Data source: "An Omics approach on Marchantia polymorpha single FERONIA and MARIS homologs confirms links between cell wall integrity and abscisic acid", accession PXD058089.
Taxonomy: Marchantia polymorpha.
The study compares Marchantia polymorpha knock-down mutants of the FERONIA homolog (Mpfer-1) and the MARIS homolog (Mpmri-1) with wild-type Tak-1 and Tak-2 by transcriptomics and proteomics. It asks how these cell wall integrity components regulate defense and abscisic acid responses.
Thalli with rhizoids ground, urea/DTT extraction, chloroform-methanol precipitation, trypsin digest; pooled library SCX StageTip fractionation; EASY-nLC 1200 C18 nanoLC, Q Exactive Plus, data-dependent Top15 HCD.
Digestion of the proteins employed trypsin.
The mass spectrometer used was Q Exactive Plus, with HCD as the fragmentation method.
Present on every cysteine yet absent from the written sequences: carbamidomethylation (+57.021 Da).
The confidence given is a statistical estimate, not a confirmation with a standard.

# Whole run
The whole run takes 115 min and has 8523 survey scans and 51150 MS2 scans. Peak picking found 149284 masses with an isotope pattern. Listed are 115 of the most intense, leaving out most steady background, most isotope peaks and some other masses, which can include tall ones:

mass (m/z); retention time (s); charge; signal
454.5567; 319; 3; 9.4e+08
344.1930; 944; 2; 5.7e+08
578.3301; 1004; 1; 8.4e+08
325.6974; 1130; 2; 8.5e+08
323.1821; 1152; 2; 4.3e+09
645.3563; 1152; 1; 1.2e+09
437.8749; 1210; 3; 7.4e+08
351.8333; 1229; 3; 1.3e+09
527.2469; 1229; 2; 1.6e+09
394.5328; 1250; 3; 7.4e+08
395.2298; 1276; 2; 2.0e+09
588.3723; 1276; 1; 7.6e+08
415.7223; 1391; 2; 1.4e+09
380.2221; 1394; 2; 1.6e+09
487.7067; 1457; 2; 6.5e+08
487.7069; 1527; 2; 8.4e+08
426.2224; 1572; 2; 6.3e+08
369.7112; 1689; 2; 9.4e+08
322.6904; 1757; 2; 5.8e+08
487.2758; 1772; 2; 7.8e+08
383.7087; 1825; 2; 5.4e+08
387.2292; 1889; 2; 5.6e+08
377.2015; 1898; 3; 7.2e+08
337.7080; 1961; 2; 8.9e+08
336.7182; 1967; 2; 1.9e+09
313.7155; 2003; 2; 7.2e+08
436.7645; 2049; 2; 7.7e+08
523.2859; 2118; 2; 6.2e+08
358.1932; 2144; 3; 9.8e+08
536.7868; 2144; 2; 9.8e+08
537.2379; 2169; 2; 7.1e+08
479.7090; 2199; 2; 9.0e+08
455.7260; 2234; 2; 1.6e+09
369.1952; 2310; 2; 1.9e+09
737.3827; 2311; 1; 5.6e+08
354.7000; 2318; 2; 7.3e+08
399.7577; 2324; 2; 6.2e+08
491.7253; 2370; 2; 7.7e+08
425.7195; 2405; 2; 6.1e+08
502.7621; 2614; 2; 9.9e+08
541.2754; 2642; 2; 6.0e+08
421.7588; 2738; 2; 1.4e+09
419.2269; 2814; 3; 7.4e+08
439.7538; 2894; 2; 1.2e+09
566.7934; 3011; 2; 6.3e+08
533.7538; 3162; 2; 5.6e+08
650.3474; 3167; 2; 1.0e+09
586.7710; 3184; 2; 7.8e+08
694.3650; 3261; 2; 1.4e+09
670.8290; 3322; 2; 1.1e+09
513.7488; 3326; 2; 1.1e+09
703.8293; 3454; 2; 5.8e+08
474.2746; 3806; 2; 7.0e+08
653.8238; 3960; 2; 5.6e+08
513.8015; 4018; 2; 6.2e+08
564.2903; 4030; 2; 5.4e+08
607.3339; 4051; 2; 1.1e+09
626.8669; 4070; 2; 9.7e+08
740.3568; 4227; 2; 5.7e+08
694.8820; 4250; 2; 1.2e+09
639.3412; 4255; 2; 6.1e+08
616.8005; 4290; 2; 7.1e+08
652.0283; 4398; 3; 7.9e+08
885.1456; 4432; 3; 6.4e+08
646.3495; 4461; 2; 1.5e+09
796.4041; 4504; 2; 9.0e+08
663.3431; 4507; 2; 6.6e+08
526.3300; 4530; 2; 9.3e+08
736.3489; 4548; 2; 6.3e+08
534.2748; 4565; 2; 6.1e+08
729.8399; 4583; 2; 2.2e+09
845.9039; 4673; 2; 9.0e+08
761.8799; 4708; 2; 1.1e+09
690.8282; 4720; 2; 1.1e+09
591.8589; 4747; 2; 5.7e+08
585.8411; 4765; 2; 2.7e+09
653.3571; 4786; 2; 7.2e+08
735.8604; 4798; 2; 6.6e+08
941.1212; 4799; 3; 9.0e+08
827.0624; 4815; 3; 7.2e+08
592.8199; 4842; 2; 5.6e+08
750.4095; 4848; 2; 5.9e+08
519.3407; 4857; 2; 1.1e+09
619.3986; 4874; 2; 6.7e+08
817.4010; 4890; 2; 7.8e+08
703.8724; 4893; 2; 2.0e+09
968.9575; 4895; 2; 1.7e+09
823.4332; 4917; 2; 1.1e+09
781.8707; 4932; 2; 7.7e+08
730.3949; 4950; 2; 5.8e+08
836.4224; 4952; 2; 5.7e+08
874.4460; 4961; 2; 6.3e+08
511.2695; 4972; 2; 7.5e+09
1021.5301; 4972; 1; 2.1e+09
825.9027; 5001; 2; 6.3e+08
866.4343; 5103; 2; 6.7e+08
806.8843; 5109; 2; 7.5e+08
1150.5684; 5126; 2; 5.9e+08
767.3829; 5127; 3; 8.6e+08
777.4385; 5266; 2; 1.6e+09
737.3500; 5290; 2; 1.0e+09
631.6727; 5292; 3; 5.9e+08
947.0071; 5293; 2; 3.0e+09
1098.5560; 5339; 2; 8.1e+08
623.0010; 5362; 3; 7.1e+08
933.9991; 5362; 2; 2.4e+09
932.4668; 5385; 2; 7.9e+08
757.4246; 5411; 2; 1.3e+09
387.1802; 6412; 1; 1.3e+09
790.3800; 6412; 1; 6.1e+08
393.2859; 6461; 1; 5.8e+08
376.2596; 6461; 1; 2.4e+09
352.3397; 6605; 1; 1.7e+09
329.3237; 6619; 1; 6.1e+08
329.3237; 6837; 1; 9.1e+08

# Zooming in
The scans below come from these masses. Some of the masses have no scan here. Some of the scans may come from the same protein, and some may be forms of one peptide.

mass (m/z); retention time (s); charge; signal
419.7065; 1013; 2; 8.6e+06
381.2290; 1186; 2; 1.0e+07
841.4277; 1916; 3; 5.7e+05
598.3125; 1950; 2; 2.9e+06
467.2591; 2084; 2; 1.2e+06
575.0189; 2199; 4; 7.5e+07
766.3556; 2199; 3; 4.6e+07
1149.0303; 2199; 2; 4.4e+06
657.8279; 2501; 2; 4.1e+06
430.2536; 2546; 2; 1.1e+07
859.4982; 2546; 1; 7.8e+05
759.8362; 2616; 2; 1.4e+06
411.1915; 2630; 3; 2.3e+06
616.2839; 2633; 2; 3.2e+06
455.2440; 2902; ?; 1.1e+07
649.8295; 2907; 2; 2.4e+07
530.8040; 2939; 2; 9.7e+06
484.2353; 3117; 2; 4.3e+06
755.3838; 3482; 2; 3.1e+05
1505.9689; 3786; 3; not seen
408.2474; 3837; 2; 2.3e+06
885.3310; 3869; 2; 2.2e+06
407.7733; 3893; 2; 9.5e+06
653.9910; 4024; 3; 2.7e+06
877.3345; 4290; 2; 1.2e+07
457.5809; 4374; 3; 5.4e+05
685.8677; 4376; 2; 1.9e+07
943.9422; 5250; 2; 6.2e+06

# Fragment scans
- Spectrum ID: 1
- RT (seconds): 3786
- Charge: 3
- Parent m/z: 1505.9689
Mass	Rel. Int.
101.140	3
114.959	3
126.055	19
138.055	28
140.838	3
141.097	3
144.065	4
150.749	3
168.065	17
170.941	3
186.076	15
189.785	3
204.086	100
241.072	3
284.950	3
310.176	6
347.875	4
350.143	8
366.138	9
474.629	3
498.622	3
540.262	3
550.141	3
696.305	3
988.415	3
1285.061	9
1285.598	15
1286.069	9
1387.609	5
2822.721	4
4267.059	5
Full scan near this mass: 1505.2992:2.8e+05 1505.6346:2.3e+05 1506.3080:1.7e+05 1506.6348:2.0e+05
Top candidate: no peptide assigned

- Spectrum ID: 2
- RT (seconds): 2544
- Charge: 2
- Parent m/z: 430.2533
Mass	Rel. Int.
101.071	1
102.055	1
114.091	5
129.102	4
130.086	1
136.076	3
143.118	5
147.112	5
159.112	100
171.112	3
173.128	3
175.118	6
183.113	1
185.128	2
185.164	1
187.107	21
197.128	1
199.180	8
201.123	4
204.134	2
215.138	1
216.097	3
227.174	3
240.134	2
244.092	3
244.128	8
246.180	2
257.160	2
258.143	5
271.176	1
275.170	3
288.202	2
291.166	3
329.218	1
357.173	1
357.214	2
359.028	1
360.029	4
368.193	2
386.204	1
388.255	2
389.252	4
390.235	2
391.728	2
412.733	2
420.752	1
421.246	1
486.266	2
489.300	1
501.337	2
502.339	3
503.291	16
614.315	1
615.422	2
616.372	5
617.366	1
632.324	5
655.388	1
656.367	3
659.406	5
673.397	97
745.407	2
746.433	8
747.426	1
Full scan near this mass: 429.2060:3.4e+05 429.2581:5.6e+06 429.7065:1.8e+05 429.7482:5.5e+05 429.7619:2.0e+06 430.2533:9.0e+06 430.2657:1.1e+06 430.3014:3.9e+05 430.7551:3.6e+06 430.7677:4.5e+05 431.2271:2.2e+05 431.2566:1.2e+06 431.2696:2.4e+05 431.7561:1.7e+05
Top candidate: SVGLNTIR (99%)
Source protein: glucan 1,3-beta-glucosidase (MARPO_0075s0023, A0A2R6WM16)
Identified fragments: y1 175.12; y2 288.20; y3 389.25; y4 503.29; y5 616.37; y6 673.40; b2 187.11; b3 244.13; b4 357.21; y2-NH3 271.18; y4-NH3 486.27; y6-H2O 655.39; y6-NH3 656.37; a2 159.11; a4 329.22; precursor-H2O^2 421.25; internal GL-CO 143.12; internal GL 171.11; internal TI-H2O 197.13; internal TI 215.14; internal NT 216.10; internal GLNT 386.20

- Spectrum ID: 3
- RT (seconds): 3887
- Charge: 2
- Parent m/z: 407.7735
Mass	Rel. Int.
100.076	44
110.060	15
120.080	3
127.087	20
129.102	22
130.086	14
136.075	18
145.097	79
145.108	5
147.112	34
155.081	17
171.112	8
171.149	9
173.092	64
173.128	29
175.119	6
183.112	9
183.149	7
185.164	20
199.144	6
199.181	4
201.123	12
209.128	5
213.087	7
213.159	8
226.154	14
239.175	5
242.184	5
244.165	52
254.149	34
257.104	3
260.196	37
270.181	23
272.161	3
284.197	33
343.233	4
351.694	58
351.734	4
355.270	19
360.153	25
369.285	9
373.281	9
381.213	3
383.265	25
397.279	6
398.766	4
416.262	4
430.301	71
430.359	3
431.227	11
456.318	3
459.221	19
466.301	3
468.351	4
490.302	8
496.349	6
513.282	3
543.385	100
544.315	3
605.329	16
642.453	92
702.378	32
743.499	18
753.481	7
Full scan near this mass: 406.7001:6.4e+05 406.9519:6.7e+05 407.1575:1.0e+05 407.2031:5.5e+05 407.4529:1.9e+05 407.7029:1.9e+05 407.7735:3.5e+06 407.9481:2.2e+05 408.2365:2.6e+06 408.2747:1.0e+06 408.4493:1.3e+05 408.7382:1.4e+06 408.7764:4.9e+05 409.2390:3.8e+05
Top candidate: ATVIGLIK (98%)
Source protein: a variant or close relative of Branched-chain-amino-acid aminotransferase-like protein 1 (Mp_3g07830, A0AAF6AYH8)
Identified fragments: y1 147.11; y2 260.20; y3 373.28; y4 430.30; y5 543.39; y6 642.45; y7 743.50; b2 173.09; b3 272.16; y1-H2O 129.10; y1-NH3 130.09; y2-H2O 242.18; y3-H2O 355.27; b2-H2O 155.08; b3-H2O 254.15; a2 145.10; a3 244.17; precursor-H2O^2 398.77; internal IG 171.11; internal TV-CO 173.13; internal TV-H2O 183.11; internal VI-CO 185.16; internal TV 201.12; internal VI 213.16; internal VIG 270.18; internal IGL 284.20; internal VIGL 383.27; internal IGLI 397.28
Probable co-eluting peptide: LPDFVPK/2 at m/z 408.24, with y3 343.23; y4 490.30; y5 605.33; y6 702.38

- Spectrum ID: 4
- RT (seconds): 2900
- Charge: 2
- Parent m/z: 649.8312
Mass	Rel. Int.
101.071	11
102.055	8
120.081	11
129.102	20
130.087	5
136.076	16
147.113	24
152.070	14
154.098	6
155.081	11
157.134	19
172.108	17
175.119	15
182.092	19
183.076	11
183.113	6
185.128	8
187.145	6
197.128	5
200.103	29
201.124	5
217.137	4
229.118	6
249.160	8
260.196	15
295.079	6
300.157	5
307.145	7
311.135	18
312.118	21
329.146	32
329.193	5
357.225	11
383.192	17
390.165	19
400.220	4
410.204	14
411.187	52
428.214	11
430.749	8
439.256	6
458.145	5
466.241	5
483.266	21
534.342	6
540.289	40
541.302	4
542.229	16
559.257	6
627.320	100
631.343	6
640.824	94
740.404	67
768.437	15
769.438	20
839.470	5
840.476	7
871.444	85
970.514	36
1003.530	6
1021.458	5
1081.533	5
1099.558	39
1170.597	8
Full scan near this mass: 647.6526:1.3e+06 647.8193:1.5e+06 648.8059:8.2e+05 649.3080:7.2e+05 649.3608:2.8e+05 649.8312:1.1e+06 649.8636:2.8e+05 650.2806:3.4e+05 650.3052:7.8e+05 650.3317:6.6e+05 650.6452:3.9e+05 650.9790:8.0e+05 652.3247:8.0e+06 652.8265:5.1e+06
Top candidate: QAEVMISGPGPGR (99%)
Source protein: Small ribosomal subunit protein uS11c (rps11, P06364)
Identified fragments: y1 175.12; y3 329.19; y5 483.27; y6 540.29; y7 627.32; y8 740.40; y9 871.44; y10 970.51; y11 1099.56; y12 1170.60; b2 200.10; b3 329.15; b4 428.21; b5 559.26; y5-NH3 466.24; b2-H2O 182.09; b2-NH3 183.08; b3-H2O 311.14; b3-NH3 312.12; b4-H2O 410.20; b4-NH3 411.19; b5-NH3 542.23; a1 101.07; a2 172.11; a4 400.22; precursor-H2O^2 640.82; internal GP 155.08; internal IS-H2O 183.11; internal IS 201.12; internal EV 229.12; internal AEV 300.16; immonium E 102.06

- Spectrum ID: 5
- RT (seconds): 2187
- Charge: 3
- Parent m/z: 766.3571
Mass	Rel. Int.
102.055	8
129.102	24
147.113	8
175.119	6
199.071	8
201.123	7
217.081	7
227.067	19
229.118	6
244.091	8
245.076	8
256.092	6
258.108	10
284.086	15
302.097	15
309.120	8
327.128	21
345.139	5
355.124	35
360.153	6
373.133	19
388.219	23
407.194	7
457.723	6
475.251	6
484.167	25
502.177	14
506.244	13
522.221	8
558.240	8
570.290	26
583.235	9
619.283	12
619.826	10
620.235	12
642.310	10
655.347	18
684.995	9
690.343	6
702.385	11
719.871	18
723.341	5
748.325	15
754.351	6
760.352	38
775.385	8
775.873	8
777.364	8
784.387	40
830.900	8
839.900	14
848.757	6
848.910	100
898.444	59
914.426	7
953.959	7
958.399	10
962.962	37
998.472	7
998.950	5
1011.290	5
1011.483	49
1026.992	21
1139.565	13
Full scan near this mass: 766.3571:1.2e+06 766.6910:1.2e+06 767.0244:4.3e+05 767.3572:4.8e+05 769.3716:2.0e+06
Top candidate: EDGAEVEEEAVKPHSAGSSPGSK (99%)
Source protein: 30S ribosomal protein 3, chloroplastic (AXG93_731s1180, A0A176VRD9)
Identified fragments: y1 147.11; y4 388.22; y5 475.25; y8 690.34; y9 777.36; y10 914.43; y10^2 457.72; y11 1011.48; y11^2 506.24; y12 1139.57; y12^2 570.29; y13^2 619.83; y14^2 655.35; y15^2 719.87; y16^2 784.39; y17^2 848.91; y18^2 898.44; y19^2 962.96; y20^2 998.47; y21^2 1026.99; y21^3 685.00; y22^3 723.34; b2 245.08; b3 302.10; b4 373.13; b5 502.18; y1-H2O 129.10; y16-H2O^2 775.39; y16-NH3^2 775.87; y17-H2O^2 839.90; y19-H2O^2 953.96; b2-H2O 227.07; b3-H2O 284.09; b4-H2O 355.12; b5-H2O 484.17; b6-H2O 583.24; a1 102.06; a2 217.08; a4 345.14; precursor-H2O^3 760.35; internal EV-CO 201.12; internal EV 229.12; internal DGA 244.09; internal GAE 258.11

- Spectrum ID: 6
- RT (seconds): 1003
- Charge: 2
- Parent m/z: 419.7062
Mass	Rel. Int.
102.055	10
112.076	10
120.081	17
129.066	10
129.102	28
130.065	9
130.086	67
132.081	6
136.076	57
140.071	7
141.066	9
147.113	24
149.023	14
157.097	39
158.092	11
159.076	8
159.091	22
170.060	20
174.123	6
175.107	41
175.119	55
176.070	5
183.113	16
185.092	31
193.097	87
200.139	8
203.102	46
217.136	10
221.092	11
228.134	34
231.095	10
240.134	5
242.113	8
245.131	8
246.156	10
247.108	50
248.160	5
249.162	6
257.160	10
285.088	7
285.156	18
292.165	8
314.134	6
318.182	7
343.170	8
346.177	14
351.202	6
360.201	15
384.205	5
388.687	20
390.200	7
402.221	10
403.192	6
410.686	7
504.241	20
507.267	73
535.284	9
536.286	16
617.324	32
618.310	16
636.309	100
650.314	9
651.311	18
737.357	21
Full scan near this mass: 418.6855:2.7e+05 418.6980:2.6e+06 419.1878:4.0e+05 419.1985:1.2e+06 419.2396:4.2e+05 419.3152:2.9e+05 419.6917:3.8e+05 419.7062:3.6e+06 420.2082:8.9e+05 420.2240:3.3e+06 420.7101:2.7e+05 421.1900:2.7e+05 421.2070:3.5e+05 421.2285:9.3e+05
Top candidate: TTEFNAR (99%)
Source protein: Branched-chain-amino-acid aminotransferase-like protein 1 (Mp_3g07830, A0AAF6AYH8)
Identified fragments: y1 175.12; y2 246.16; y3 360.20; y4 507.27; y5 636.31; y6 737.36; b2 203.10; y1-NH3 158.09; y3-NH3 343.17; b2-H2O 185.09; b3-H2O 314.13; a2 175.11; immonium E 102.06; immonium F 120.08

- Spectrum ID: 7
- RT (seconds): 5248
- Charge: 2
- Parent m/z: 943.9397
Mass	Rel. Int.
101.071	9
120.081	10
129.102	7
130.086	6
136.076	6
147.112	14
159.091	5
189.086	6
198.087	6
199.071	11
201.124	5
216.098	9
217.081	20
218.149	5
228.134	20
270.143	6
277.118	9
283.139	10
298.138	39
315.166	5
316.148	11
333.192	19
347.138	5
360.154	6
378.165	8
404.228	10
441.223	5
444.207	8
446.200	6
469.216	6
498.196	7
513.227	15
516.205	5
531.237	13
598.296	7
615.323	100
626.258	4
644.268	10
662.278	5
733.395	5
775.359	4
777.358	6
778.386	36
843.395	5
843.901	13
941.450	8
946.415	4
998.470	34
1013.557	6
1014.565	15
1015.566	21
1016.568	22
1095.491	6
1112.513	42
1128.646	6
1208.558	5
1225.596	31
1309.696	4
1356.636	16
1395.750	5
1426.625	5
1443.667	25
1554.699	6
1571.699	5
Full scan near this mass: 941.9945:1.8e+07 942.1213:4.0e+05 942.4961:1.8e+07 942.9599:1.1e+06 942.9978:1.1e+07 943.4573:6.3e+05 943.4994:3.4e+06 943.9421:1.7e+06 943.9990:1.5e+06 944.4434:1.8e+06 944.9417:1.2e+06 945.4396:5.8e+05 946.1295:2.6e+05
Top candidate: DTVQSMLNGYYPNAWK (99%)
Source protein: glucan 1,3-beta-glucosidase (MARPO_0075s0023, A0A2R6WM16)
Identified fragments: y1 147.11; y2 333.19; y3 404.23; y5 615.32; y6 778.39; y7 941.45; y8 998.47; y9 1112.51; y10 1225.60; y11 1356.64; y12 1443.67; b2 217.08; b3 316.15; b4 444.21; b5 531.24; b6 662.28; b7 775.36; y1-H2O 129.10; y1-NH3 130.09; y5-NH3 598.30; y9-NH3 1095.49; y13-H2O^2 777.36; b2-H2O 199.07; b3-H2O 298.14; b5-H2O 513.23; b6-H2O 644.27; a2 189.09; internal QS-H2O 198.09; internal TV 201.12; internal QS 216.10; internal VQ 228.13; internal PNA 283.14; internal VQS 315.17; internal QSM 347.14; internal YPNA 446.20; internal PNAW 469.22; internal NGYY 498.20; immonium Q 101.07; immonium Y 136.08; immonium W 159.09

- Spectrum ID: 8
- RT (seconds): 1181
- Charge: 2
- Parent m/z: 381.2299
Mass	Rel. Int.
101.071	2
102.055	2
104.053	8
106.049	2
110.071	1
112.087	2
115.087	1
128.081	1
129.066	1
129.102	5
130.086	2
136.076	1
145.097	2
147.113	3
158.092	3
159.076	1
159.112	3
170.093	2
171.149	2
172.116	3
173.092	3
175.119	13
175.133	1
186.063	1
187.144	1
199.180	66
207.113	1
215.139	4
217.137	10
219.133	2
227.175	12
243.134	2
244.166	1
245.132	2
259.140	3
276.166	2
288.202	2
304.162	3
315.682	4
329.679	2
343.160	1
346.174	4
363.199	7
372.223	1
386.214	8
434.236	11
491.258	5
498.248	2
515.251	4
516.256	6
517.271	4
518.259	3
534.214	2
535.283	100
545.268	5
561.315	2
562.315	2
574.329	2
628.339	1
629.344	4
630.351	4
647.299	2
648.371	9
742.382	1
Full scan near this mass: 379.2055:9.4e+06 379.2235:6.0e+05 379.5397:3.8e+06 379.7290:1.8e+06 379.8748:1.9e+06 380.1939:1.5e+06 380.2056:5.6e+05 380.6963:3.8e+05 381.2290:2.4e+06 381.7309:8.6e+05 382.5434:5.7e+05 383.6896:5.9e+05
Top candidate: LITASTR (75%); LLTASTR (20%)
These differ only by I and L, which have the same mass.
Source protein: Branched-chain-amino-acid aminotransferase-like protein 1 (Mp_3g07830, A0AAF6AYH8)
Identified fragments, assuming the first: y1 175.12; y2 276.17; y3 363.20; y4 434.24; y5 535.28; y6 648.37; b2 227.18; y1-NH3 158.09; y2-NH3 259.14; y3-NH3 346.17; y5-H2O 517.27; y5-NH3 518.26; y6-H2O 630.35; y6-H2O^2 315.68; a2 199.18; precursor-H2O^2 372.22; internal TA-CO 145.10; internal AS 159.08; internal TA 173.09; internal IT-CO 187.14; internal IT 215.14; immonium R-NH3 112.09

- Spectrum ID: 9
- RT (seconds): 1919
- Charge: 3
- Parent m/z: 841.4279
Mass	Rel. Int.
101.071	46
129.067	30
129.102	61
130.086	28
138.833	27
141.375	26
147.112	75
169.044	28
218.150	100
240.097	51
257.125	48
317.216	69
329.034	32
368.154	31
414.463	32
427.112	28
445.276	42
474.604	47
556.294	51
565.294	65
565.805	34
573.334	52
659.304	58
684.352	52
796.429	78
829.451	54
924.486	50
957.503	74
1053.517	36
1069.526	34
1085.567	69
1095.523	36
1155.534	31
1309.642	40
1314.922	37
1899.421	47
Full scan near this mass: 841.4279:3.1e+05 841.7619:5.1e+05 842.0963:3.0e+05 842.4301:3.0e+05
Top candidate: QERPSVVQEQQQQQQQQQVAK (99%)
Source protein: Auxin-responsive protein (Mp_6g05000, A0AAF6BNN5)
Identified fragments: y1 147.11; y2 218.15; y3 317.22; y4 445.28; y5 573.33; y7 829.45; y8 957.50; y9 1085.57; b7 796.43; b8 924.49; b11 1309.64; y1-H2O 129.10; y1-NH3 130.09; b2-H2O 240.10; a1 101.07; internal QQ 257.13

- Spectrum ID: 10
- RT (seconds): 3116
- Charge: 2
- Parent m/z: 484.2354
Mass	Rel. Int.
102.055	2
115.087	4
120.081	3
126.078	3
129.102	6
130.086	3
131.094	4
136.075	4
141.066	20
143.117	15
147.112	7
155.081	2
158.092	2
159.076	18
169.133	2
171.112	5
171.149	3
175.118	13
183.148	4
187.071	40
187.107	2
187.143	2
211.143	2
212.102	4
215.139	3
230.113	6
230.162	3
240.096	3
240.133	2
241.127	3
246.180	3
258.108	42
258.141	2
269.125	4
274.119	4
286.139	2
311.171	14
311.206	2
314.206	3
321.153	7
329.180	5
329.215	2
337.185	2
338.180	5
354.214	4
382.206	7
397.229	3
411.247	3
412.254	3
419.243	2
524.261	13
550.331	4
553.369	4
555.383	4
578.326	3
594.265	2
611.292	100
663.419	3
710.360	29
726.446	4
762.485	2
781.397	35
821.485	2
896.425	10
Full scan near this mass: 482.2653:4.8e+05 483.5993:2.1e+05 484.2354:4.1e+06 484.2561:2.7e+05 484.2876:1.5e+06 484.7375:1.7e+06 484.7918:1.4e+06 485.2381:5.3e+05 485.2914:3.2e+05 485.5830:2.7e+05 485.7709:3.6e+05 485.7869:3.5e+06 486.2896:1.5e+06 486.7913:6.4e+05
Top candidate: ADAVSWYR (99%)
Source protein: glucan 1,3-beta-glucosidase (MARPO_0075s0023, A0A2R6WM16)
Identified fragments: y1 175.12; y2 338.18; y3 524.26; y4 611.29; y5 710.36; y6 781.40; y7 896.43; b2 187.07; b3 258.11; y1-NH3 158.09; y2-NH3 321.15; y4-NH3 594.27; b3-H2O 240.10; a2 159.08; a3 230.11; internal AV-CO 143.12; internal AV 171.11; internal VS 187.11; internal SW 274.12; internal DAV 286.14; immonium Y 136.08

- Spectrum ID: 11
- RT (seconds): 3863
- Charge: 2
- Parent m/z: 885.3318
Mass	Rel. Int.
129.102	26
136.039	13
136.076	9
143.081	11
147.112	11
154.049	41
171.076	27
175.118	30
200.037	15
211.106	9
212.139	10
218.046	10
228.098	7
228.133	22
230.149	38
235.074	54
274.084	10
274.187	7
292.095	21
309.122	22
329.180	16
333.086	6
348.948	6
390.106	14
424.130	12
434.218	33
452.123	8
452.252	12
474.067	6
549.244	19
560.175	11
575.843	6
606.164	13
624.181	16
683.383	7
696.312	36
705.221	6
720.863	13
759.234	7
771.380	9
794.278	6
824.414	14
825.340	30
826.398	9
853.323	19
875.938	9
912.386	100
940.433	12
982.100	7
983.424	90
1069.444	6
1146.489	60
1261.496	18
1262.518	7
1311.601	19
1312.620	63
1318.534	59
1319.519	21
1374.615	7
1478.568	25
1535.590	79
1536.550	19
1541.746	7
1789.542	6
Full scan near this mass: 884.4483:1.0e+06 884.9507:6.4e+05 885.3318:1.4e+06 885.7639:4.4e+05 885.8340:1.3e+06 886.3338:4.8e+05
Top candidate: SM(ox)GCGDYASEFDCVR (99%)
Source protein: glucan 1,3-beta-glucosidase (MARPO_0075s0023, A0A2R6WM16)
Identified fragments: y1 175.12; y2 274.19; y3 434.22; y4 549.24; y5 696.31; y7 912.39; y8 983.42; y9 1146.49; y11 1318.53; y12 1478.57; y13 1535.59; b2 235.07; b3 292.10; b4 452.12; b6 624.18; b2-CH4SO 171.08; b3-CH4SO 228.10; b3-H2O 274.08; b6-CH4SO 560.18; b6-H2O 606.16; b8-CH4SO 794.28; a4 424.13; internal CGD 333.09; internal GCGD 390.11; immonium Y 136.08

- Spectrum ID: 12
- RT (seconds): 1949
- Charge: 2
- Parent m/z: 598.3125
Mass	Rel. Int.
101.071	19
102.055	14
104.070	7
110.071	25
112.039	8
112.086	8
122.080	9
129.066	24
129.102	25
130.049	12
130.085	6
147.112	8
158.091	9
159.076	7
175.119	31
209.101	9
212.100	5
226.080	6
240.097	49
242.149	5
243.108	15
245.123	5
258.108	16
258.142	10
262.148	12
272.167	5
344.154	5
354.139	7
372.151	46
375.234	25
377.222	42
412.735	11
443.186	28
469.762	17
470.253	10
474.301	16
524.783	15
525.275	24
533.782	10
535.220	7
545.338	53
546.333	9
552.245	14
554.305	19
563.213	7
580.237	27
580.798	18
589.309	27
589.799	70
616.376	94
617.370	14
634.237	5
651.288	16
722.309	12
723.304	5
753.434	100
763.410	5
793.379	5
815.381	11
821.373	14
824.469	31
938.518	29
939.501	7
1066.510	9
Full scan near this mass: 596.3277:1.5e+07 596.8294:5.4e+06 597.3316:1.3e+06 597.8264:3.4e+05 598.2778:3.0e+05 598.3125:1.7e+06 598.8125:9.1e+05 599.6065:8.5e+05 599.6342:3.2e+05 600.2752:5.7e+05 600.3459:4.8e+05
Top candidate: (ac)-SQNAHAAVLSR (99%)
Source protein: Auxin-responsive protein (Mp_6g05000, A0AAF6BNN5)
Identified fragments: y1 175.12; y2 262.15; y3 375.23; y4 474.30; y5 545.34; y6 616.38; y7 753.43; y7^2 377.22; y8 824.47; y8^2 412.74; y9 938.52; y9^2 469.76; y10^2 533.78; b1 130.05; b2 258.11; b3 372.15; b4 443.19; b5 580.24; b6 651.29; b7 722.31; y1-NH3 158.09; y2-NH3 245.12; y10-H2O^2 524.78; y10-NH3^2 525.28; b2-H2O 240.10; b3-H2O 354.14; b5-NH3 563.21; a1 102.06; a3 344.15; precursor-H2O^2 589.31; precursor-NH3^2 589.80; internal AH 209.10; internal AAV 242.15; internal QN 243.11; immonium Q 101.07; immonium H 110.07; immonium R-NH3 112.09

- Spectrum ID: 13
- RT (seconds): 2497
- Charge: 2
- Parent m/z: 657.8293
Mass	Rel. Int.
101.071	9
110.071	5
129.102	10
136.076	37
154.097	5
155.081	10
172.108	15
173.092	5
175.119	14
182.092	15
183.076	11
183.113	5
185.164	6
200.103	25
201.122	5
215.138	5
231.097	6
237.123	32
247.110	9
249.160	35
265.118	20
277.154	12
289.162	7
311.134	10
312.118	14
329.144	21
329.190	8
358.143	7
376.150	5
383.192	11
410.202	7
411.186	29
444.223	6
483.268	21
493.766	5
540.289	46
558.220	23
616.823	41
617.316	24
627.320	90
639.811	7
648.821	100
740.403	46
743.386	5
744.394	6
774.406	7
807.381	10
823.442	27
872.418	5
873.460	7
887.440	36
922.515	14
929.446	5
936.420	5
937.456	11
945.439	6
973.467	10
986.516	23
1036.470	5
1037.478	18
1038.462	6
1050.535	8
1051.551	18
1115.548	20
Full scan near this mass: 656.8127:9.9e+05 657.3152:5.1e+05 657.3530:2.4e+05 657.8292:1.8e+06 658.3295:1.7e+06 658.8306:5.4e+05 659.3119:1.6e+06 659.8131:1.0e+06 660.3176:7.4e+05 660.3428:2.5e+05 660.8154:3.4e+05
Against scan 4, the neutral mass is about 16.00 Da heavier. Shared peaks include scan 4's b2, b3, y1, y3, y5, y6, y7 and y8. Shifted by that mass: that scan's y9 to 887.44, y10 to 986.52, y11 to 1115.55.
Top candidate: QAEVM(ox)ISGPGPGR (99%)
Source protein: Small ribosomal subunit protein uS11c (rps11, P06364)
Identified fragments: y1 175.12; y3 329.19; y5 483.27; y6 540.29; y7 627.32; y8 740.40; y9 887.44; y9^2 444.22; y10 986.52; y11 1115.55; b2 200.10; b3 329.14; b9 929.45; y9-CH4SO 823.44; y10-CH4SO 922.52; y11-CH4SO 1051.55; b2-H2O 182.09; b2-NH3 183.08; b3-H2O 311.13; b3-NH3 312.12; b4-H2O 410.20; b4-NH3 411.19; b5-NH3 558.22; a1 101.07; a2 172.11; precursor-H2O^2 648.82; internal GP 155.08; internal IS-H2O 183.11; internal IS 201.12; internal VM(ox) 247.11

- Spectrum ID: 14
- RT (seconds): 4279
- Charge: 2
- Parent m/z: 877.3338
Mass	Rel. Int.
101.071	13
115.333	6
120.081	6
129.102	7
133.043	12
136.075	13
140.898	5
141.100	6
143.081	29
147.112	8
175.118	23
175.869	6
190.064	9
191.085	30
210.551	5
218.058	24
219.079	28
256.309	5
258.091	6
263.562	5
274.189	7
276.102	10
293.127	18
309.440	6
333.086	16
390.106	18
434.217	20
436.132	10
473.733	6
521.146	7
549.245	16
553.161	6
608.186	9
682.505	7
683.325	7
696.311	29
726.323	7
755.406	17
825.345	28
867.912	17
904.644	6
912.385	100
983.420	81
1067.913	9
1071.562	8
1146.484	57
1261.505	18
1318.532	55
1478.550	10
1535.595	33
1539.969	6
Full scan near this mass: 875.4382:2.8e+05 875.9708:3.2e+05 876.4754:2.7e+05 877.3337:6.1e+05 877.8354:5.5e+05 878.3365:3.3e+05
Relative to scan 11, this peptide measures about 16.00 Da lighter. Recurring here: scan 11's y4, y5, y7, y8, y9, y11, y12 and y13. Shifted by that mass: scan 11's b2 to 219.08, b3 to 276.10, b4 to 436.13, b6 to 608.19.
Top candidate: SMGCGDYASEFDCVR (99%)
Source protein: glucan 1,3-beta-glucosidase (MARPO_0075s0023, A0A2R6WM16)
Identified fragments: y1 175.12; y2 274.19; y3 434.22; y4 549.25; y5 696.31; y6 825.35; y7 912.39; y8 983.42; y9 1146.48; y10 1261.51; y11 1318.53; y12 1478.55; y13 1535.60; b2 219.08; b3 276.10; b4 436.13; b6 608.19; b3-H2O 258.09; a2 191.09; internal GC-CO 190.06; internal GC 218.06; internal CGD 333.09; internal GCGD 390.11; immonium F 120.08; immonium C(cam) 133.04; immonium Y 136.08

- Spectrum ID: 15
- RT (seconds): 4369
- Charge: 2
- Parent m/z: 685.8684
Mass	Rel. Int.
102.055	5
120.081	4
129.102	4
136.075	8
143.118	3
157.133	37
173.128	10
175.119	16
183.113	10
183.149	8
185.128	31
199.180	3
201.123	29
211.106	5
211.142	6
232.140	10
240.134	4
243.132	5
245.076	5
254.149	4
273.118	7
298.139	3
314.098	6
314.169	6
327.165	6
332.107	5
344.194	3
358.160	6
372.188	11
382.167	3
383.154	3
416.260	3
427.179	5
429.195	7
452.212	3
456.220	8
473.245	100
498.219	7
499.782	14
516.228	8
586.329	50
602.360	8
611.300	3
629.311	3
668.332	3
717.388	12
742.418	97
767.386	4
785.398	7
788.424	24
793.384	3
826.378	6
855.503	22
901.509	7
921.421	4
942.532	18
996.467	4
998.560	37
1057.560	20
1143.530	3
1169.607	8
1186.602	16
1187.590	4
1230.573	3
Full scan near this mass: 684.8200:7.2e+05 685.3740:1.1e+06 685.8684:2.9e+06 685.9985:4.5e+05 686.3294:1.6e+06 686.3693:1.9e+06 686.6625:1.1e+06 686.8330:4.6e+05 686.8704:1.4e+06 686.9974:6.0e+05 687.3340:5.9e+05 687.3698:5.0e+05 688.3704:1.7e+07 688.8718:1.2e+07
Top candidate: ALEDSLGVIPSNR (99%)
Source protein: glucan 1,3-beta-glucosidase (MARPO_0075s0023, A0A2R6WM16)
Identified fragments: y1 175.12; y4 473.25; y5 586.33; y7 742.42; y8 855.50; y9 942.53; y10 1057.56; y11 1186.60; b2 185.13; b3 314.17; b4 429.20; b5 516.23; b6 629.31; b8 785.40; y4-NH3 456.22; b5-H2O 498.22; b6-H2O 611.30; b8-H2O 767.39; a2 157.13; internal SL-CO 173.13; internal SL-H2O 183.11; internal IP-CO 183.15; internal SL 201.12; internal IP 211.14; internal LE 243.13; internal ED 245.08; internal EDS-H2O 314.10; internal EDS 332.11; internal LED 358.16; immonium E 102.06

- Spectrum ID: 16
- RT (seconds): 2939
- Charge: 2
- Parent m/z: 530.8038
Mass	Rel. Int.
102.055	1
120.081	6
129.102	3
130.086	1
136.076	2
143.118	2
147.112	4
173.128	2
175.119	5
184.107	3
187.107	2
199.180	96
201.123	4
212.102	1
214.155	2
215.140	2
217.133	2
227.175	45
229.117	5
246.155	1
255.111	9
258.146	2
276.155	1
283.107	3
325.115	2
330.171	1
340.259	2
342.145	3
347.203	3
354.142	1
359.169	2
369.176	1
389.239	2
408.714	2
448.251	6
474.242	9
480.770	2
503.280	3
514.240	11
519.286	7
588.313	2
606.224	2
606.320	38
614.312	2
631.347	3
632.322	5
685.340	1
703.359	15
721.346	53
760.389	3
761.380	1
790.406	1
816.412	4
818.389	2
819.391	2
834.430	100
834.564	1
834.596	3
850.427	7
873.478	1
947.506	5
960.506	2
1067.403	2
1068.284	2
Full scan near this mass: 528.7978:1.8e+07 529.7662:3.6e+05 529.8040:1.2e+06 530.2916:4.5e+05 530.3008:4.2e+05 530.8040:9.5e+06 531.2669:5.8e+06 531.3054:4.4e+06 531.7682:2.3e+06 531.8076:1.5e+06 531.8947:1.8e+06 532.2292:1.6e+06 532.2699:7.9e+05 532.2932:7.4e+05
Top candidate: LIIDSATTAR (99%)
Source protein: Purple acid phosphatase (AXG93_107s1180, A0A176WK56)
Identified fragments: y1 175.12; y2 246.16; y3 347.20; y4 448.25; y5 519.29; y6 606.32; y7 721.35; y8 834.43; y9 947.51; b2 227.18; b3 340.26; y6-H2O 588.31; y8-H2O 816.41; y8-H2O^2 408.71; a2 199.18; internal ID-CO 201.12; internal ID 229.12
Probable co-eluting peptide: NPFAENLEK/2 at m/z 531.27, with y1 147.11; b2 212.10; y2 276.16; b3 359.17; y3 389.24; y4 503.28; y5 632.32; y6 703.36; y7 850.43

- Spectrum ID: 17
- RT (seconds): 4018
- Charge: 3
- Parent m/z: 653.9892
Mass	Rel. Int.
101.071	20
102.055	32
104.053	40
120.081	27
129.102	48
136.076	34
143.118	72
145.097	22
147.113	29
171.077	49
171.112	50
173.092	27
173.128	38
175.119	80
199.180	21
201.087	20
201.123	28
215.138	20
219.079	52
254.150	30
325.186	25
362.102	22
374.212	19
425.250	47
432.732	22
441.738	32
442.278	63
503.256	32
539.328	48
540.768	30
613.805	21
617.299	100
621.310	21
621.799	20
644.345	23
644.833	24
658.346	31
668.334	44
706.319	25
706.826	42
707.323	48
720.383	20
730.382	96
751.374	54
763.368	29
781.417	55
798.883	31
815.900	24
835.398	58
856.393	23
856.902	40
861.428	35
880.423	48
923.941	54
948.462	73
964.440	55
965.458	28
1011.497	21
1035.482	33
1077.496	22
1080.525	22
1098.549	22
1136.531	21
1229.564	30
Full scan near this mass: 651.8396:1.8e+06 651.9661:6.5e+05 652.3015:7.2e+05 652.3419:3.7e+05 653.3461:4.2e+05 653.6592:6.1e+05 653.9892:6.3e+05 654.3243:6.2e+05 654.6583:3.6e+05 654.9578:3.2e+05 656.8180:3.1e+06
Top candidate: DRPPTTLTESMLNEQAR as its M+1 isotope (90%)
Source protein: Nuclear pore complex protein NUP1 (Mp_3g05990, A0AAF6AXW0)
Identified fragments: y1 175.12; y3 374.21; y4 503.26; y5 617.30; y6 730.38; y7 861.43; y8 948.46; y9 1077.50; b6 668.33; b7 781.42; b8^2 441.74; b9 1011.50; b10 1098.55; b11 1229.56; b8-H2O^2 432.73; b10-H2O 1080.53; b10-H2O^2 540.77; immonium Q 101.07; immonium E 102.06; immonium M 104.05
Probable co-eluting peptide: GLTAEDVNNAFR/2 at m/z 653.82, with b2 171.11; y5 621.31; y7 835.40; y8 964.44; y9 1035.48; y10 1136.53

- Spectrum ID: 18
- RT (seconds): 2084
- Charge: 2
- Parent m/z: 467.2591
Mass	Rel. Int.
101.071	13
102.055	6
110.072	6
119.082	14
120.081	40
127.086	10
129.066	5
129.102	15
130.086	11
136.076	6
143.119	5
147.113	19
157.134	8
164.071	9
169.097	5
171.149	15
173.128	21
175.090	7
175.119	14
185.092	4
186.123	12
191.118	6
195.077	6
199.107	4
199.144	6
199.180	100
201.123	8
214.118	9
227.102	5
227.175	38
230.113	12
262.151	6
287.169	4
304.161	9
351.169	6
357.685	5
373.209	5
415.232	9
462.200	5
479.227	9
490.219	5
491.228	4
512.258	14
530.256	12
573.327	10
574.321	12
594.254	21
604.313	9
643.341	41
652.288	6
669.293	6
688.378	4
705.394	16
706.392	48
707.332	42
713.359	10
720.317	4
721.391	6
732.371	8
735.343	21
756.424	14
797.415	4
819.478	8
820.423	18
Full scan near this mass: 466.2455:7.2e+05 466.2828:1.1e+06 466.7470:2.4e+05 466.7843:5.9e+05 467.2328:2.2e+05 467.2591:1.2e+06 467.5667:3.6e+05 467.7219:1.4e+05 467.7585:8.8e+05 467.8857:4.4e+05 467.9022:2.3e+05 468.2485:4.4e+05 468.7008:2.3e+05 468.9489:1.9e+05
Top candidate: ILIDQGM(ox)K (99%)
Source protein: Small ribosomal subunit protein uS11c (rps11, P06364)
Identified fragments: y1 147.11; y3 351.17; y4 479.23; y5 594.25; y6 707.33; y7 820.42; b2 227.18; y1-H2O 129.10; y1-NH3 130.09; y3-CH4SO 287.17; y4-CH4SO 415.23; y4-NH3 462.20; y5-CH4SO 530.26; y6-CH4SO 643.34; y7-CH4SO 756.42; a2 199.18; immonium Q 101.07

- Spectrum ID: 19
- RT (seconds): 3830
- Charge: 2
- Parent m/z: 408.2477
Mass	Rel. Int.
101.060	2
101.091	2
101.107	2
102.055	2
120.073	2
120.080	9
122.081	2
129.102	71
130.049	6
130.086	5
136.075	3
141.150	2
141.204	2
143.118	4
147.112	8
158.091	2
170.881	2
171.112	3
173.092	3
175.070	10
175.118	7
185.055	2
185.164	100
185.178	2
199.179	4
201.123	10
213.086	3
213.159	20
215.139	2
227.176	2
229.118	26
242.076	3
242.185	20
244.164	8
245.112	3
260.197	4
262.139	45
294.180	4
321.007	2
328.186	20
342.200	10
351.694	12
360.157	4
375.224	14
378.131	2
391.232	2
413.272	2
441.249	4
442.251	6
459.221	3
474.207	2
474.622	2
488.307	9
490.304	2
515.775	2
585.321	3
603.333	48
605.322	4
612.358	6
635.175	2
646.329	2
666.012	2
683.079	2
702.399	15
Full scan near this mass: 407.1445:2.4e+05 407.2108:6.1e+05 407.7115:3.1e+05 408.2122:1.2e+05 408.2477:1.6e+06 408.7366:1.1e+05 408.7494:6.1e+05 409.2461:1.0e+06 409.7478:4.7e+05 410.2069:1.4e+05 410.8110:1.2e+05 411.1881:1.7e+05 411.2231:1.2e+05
Top candidate: IVDIDLK (70%); LVDLLDK (20%)
Another sequence also explains some of the peaks.
Source protein: RRM domain-containing protein (AXG93_3617s1210, A0A176WF06), if the peptide is right
Identified fragments, assuming the first: y1 147.11; y2 260.20; y3 375.22; y4 488.31; y5 603.33; y6 702.40; b2 213.16; b3 328.19; y1-H2O 129.10; y1-NH3 130.09; y2-H2O 242.19; y5-H2O 585.32; a2 185.16; internal DI-CO 201.12; internal DI 229.12; internal IDL 342.20; immonium K 101.11

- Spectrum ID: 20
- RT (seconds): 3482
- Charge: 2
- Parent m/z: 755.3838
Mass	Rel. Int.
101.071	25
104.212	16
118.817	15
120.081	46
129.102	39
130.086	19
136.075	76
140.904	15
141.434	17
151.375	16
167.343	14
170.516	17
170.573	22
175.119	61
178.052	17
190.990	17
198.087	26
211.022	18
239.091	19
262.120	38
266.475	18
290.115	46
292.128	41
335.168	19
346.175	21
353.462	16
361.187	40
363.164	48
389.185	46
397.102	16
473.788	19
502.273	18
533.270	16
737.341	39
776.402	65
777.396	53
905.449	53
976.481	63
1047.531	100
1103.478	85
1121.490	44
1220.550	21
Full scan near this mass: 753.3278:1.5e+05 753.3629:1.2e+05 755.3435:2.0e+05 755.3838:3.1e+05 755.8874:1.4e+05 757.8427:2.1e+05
Top candidate: AGYAVAAQGFAAQQR as its M+1 isotope (99%)
Source protein: Auxin-responsive protein (Mp_6g05000, A0AAF6BNN5)
Identified fragments: y1 175.12; y4 502.27; y7 777.40; y8 905.45; y10 1047.53; b3 292.13; b4 363.16; b6 533.27; a2 101.07; a4 335.17; immonium F 120.08; immonium Y 136.08

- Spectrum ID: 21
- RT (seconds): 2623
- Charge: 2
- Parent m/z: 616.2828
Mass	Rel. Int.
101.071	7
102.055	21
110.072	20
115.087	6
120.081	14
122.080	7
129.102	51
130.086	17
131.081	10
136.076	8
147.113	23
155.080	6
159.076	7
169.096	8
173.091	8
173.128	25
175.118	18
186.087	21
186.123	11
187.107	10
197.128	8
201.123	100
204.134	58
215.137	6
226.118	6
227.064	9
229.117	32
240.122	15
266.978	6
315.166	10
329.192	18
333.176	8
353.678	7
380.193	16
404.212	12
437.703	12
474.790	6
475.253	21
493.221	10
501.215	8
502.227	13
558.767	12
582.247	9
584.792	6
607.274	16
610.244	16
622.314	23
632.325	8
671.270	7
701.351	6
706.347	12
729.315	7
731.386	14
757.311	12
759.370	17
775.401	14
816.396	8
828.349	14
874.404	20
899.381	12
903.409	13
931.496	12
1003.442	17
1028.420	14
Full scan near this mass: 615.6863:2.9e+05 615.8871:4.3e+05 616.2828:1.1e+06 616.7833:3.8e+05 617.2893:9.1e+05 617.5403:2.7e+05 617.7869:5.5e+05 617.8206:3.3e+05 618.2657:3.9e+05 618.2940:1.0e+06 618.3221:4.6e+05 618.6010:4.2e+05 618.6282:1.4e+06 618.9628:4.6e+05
Top candidate: DLEDHFAAEGK (99%)
Source protein: RRM domain-containing protein (Mp_3g15540, A0AAF6B149)
Identified fragments: y1 147.11; y2 204.13; y3 333.18; y4 404.21; y5 475.25; y6 622.31; y7 759.37; y7^2 380.19; y8 874.40; y8^2 437.70; y9 1003.44; y9^2 502.23; y10^2 558.77; b2 229.12; b5 610.24; b6 757.31; b7 828.35; b8 899.38; b9 1028.42; y1-H2O 129.10; y1-NH3 130.09; y2-H2O 186.12; y2-NH3 187.11; y3-H2O 315.17; y9-H2O^2 493.22; a2 201.12; a5 582.25; a6 729.32; precursor-H2O^2 607.27; immonium E 102.06; immonium H 110.07; immonium F 120.08

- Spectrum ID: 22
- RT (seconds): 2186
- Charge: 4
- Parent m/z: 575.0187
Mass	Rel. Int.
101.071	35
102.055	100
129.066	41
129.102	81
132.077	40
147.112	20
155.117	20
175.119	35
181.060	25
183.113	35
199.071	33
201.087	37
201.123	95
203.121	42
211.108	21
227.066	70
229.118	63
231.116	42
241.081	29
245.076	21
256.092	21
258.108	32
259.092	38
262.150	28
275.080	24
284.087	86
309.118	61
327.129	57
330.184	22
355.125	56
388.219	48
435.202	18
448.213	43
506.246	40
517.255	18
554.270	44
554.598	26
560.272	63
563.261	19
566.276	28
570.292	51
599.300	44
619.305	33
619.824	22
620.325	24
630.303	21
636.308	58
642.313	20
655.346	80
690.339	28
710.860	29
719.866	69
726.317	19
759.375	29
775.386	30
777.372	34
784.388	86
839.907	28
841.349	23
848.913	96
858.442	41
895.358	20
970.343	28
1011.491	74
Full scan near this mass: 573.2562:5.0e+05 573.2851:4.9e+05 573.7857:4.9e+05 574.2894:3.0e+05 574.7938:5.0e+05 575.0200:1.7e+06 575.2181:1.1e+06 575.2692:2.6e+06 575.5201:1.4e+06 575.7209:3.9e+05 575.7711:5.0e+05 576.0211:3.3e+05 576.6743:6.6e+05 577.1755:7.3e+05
Same neutral mass as scan 5, in a different charge state and at about the same time. Shared peaks include scan 5's y11, y11^2, y12^2, y13^2, y14^2, y15^2, y16^2 and y17^2.
Top candidate: EDGAEVEEEAVKPHSAGSSPGSK (99%)
Source protein: 30S ribosomal protein 3, chloroplastic (AXG93_731s1180, A0A176VRD9)
Identified fragments: y1 147.11; y4 388.22; y7 619.31; y8 690.34; y9 777.37; y11 1011.49; y11^2 506.25; y12^2 570.29; y13^2 619.82; y14^2 655.35; y15^2 719.87; y16^2 784.39; y17^2 848.91; y17^3 566.28; y18^3 599.30; y19^3 642.31; b2 245.08; y1-H2O 129.10; y15-H2O^2 710.86; y16-H2O^2 775.39; y17-H2O^2 839.91; b2-H2O 227.07; b3-H2O 284.09; b4-H2O 355.13; a1 102.06; internal GA-CO 101.07; internal GA 129.07; internal AE 201.09; internal EV-CO 201.12; internal EV-H2O 211.11; internal EV 229.12; internal EE-H2O 241.08; internal GAE 258.11; internal EE 259.09; y13^2 M+1 620.33

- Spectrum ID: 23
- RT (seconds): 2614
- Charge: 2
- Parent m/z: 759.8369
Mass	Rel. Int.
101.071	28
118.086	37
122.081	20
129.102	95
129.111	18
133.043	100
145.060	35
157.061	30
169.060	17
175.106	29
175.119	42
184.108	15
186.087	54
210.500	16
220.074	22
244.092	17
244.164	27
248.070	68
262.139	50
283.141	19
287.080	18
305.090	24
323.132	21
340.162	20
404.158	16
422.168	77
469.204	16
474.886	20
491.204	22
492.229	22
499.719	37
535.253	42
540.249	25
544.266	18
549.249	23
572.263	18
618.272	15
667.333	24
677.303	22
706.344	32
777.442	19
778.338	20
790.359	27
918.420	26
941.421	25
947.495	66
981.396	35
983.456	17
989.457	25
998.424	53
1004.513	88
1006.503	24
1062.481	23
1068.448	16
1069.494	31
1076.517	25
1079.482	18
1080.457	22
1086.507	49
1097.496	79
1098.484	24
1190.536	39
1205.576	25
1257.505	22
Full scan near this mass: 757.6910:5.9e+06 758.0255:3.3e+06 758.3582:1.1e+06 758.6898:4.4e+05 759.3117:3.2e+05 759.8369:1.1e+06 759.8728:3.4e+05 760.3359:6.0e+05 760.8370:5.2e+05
Top candidate: NPQEAHTYGVCSGV (99%)
Source protein: glucan 1,3-beta-glucosidase (MARPO_0075s0023, A0A2R6WM16)
Identified fragments: y1 118.09; y2 175.11; y3 262.14; y4 422.17; b3 340.16; b4 469.20; b5 540.25; b6 677.30; b7 778.34; b8 941.42; b9 998.42; b9^2 499.72; b10 1097.50; b10^2 549.25; y4-H2O 404.16; b3-NH3 323.13; b9-NH3 981.40; b9-NH3^2 491.20; b10-H2O 1079.48; b10-NH3 1080.46; a2 184.11; internal CSG-H2O 287.08; internal CSG 305.09; immonium Q 101.07; immonium C(cam) 133.04

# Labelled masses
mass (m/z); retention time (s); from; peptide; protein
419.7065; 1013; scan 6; TTEFNAR; Branched-chain-amino-acid aminotransferase-like protein 1 (A0AAF6AYH8)
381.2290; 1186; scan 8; LITASTR (I or L uncertain); Branched-chain-amino-acid aminotransferase-like protein 1 (A0AAF6AYH8)
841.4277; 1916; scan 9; QERPSVVQEQQQQQQQQQVAK; Auxin-responsive protein (A0AAF6BNN5)
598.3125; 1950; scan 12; (ac)-SQNAHAAVLSR; Auxin-responsive protein (A0AAF6BNN5)
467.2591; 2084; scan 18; ILIDQGM(ox)K; rps11
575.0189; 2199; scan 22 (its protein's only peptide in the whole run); EDGAEVEEEAVKPHSAGSSPGSK; 30S ribosomal protein 3, chloroplastic (A0A176VRD9) (rests on one peptide)
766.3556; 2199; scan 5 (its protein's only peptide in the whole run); EDGAEVEEEAVKPHSAGSSPGSK; 30S ribosomal protein 3, chloroplastic (A0A176VRD9) (rests on one peptide)
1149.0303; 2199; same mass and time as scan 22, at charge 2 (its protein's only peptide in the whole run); EDGAEVEEEAVKPHSAGSSPGSK; 30S ribosomal protein 3, chloroplastic (A0A176VRD9) (rests on one peptide)
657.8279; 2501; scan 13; QAEVM(ox)ISGPGPGR; rps11
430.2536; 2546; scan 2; SVGLNTIR; glucan 1,3-beta-glucosidase (A0A2R6WM16)
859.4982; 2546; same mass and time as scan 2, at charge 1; SVGLNTIR; glucan 1,3-beta-glucosidase (A0A2R6WM16)
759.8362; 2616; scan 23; NPQEAHTYGVCSGV; glucan 1,3-beta-glucosidase (A0A2R6WM16)
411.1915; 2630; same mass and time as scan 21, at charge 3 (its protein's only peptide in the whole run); DLEDHFAAEGK; RRM domain-containing protein (A0AAF6B149) (rests on one peptide)
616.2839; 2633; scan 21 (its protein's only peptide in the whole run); DLEDHFAAEGK; RRM domain-containing protein (A0AAF6B149) (rests on one peptide)
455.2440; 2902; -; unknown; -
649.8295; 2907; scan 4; QAEVMISGPGPGR; rps11
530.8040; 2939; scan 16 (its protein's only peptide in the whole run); LIIDSATTAR; Purple acid phosphatase (A0A176WK56) (rests on one peptide)
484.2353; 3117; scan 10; ADAVSWYR; glucan 1,3-beta-glucosidase (A0A2R6WM16)
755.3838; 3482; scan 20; AGYAVAAQGFAAQQR as its M+1 isotope; Auxin-responsive protein (A0AAF6BNN5)
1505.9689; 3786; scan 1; unknown; -
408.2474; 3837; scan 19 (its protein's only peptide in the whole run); IVDIDLK (uncertain); RRM domain-containing protein (A0A176WF06), if the peptide is right (rests on one peptide)
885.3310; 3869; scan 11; SM(ox)GCGDYASEFDCVR; glucan 1,3-beta-glucosidase (A0A2R6WM16)
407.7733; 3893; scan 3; ATVIGLIK; a variant or close relative of Branched-chain-amino-acid aminotransferase-like protein 1 (A0AAF6AYH8)
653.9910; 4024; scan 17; DRPPTTLTESMLNEQAR as its M+1 isotope; Nuclear pore complex protein NUP1 (A0AAF6AXW0)
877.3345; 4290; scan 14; SMGCGDYASEFDCVR; glucan 1,3-beta-glucosidase (A0A2R6WM16)
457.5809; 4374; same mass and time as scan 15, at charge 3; ALEDSLGVIPSNR; glucan 1,3-beta-glucosidase (A0A2R6WM16)
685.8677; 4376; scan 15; ALEDSLGVIPSNR; glucan 1,3-beta-glucosidase (A0A2R6WM16)
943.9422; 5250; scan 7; DTVQSMLNGYYPNAWK; glucan 1,3-beta-glucosidase (A0A2R6WM16)

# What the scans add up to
- Scans 2, 7, 10, 11, 14, 15 and 23: 6 peptides of glucan 1,3-beta-glucosidase (MARPO_0075s0023, A0A2R6WM16). These scans cover residues 35-49, 78-85, 196-211, 215-227, 312-319 and 367-380 of its 380 residues.
- Scans 3, 6 and 8: 3 peptides of Branched-chain-amino-acid aminotransferase-like protein 1 (Mp_3g07830, A0AAF6AYH8) or of its close relatives.
- Scans 4, 13 and 18: 2 peptides of Small ribosomal subunit protein uS11c (rps11, P06364). These scans cover residues 74-94 of its 130 residues.
- Scans 9, 12 and 20: 3 peptides of Auxin-responsive protein (Mp_6g05000, A0AAF6BNN5). These scans cover residues 2-12, 330-350 and 452-466 of its 825 residues.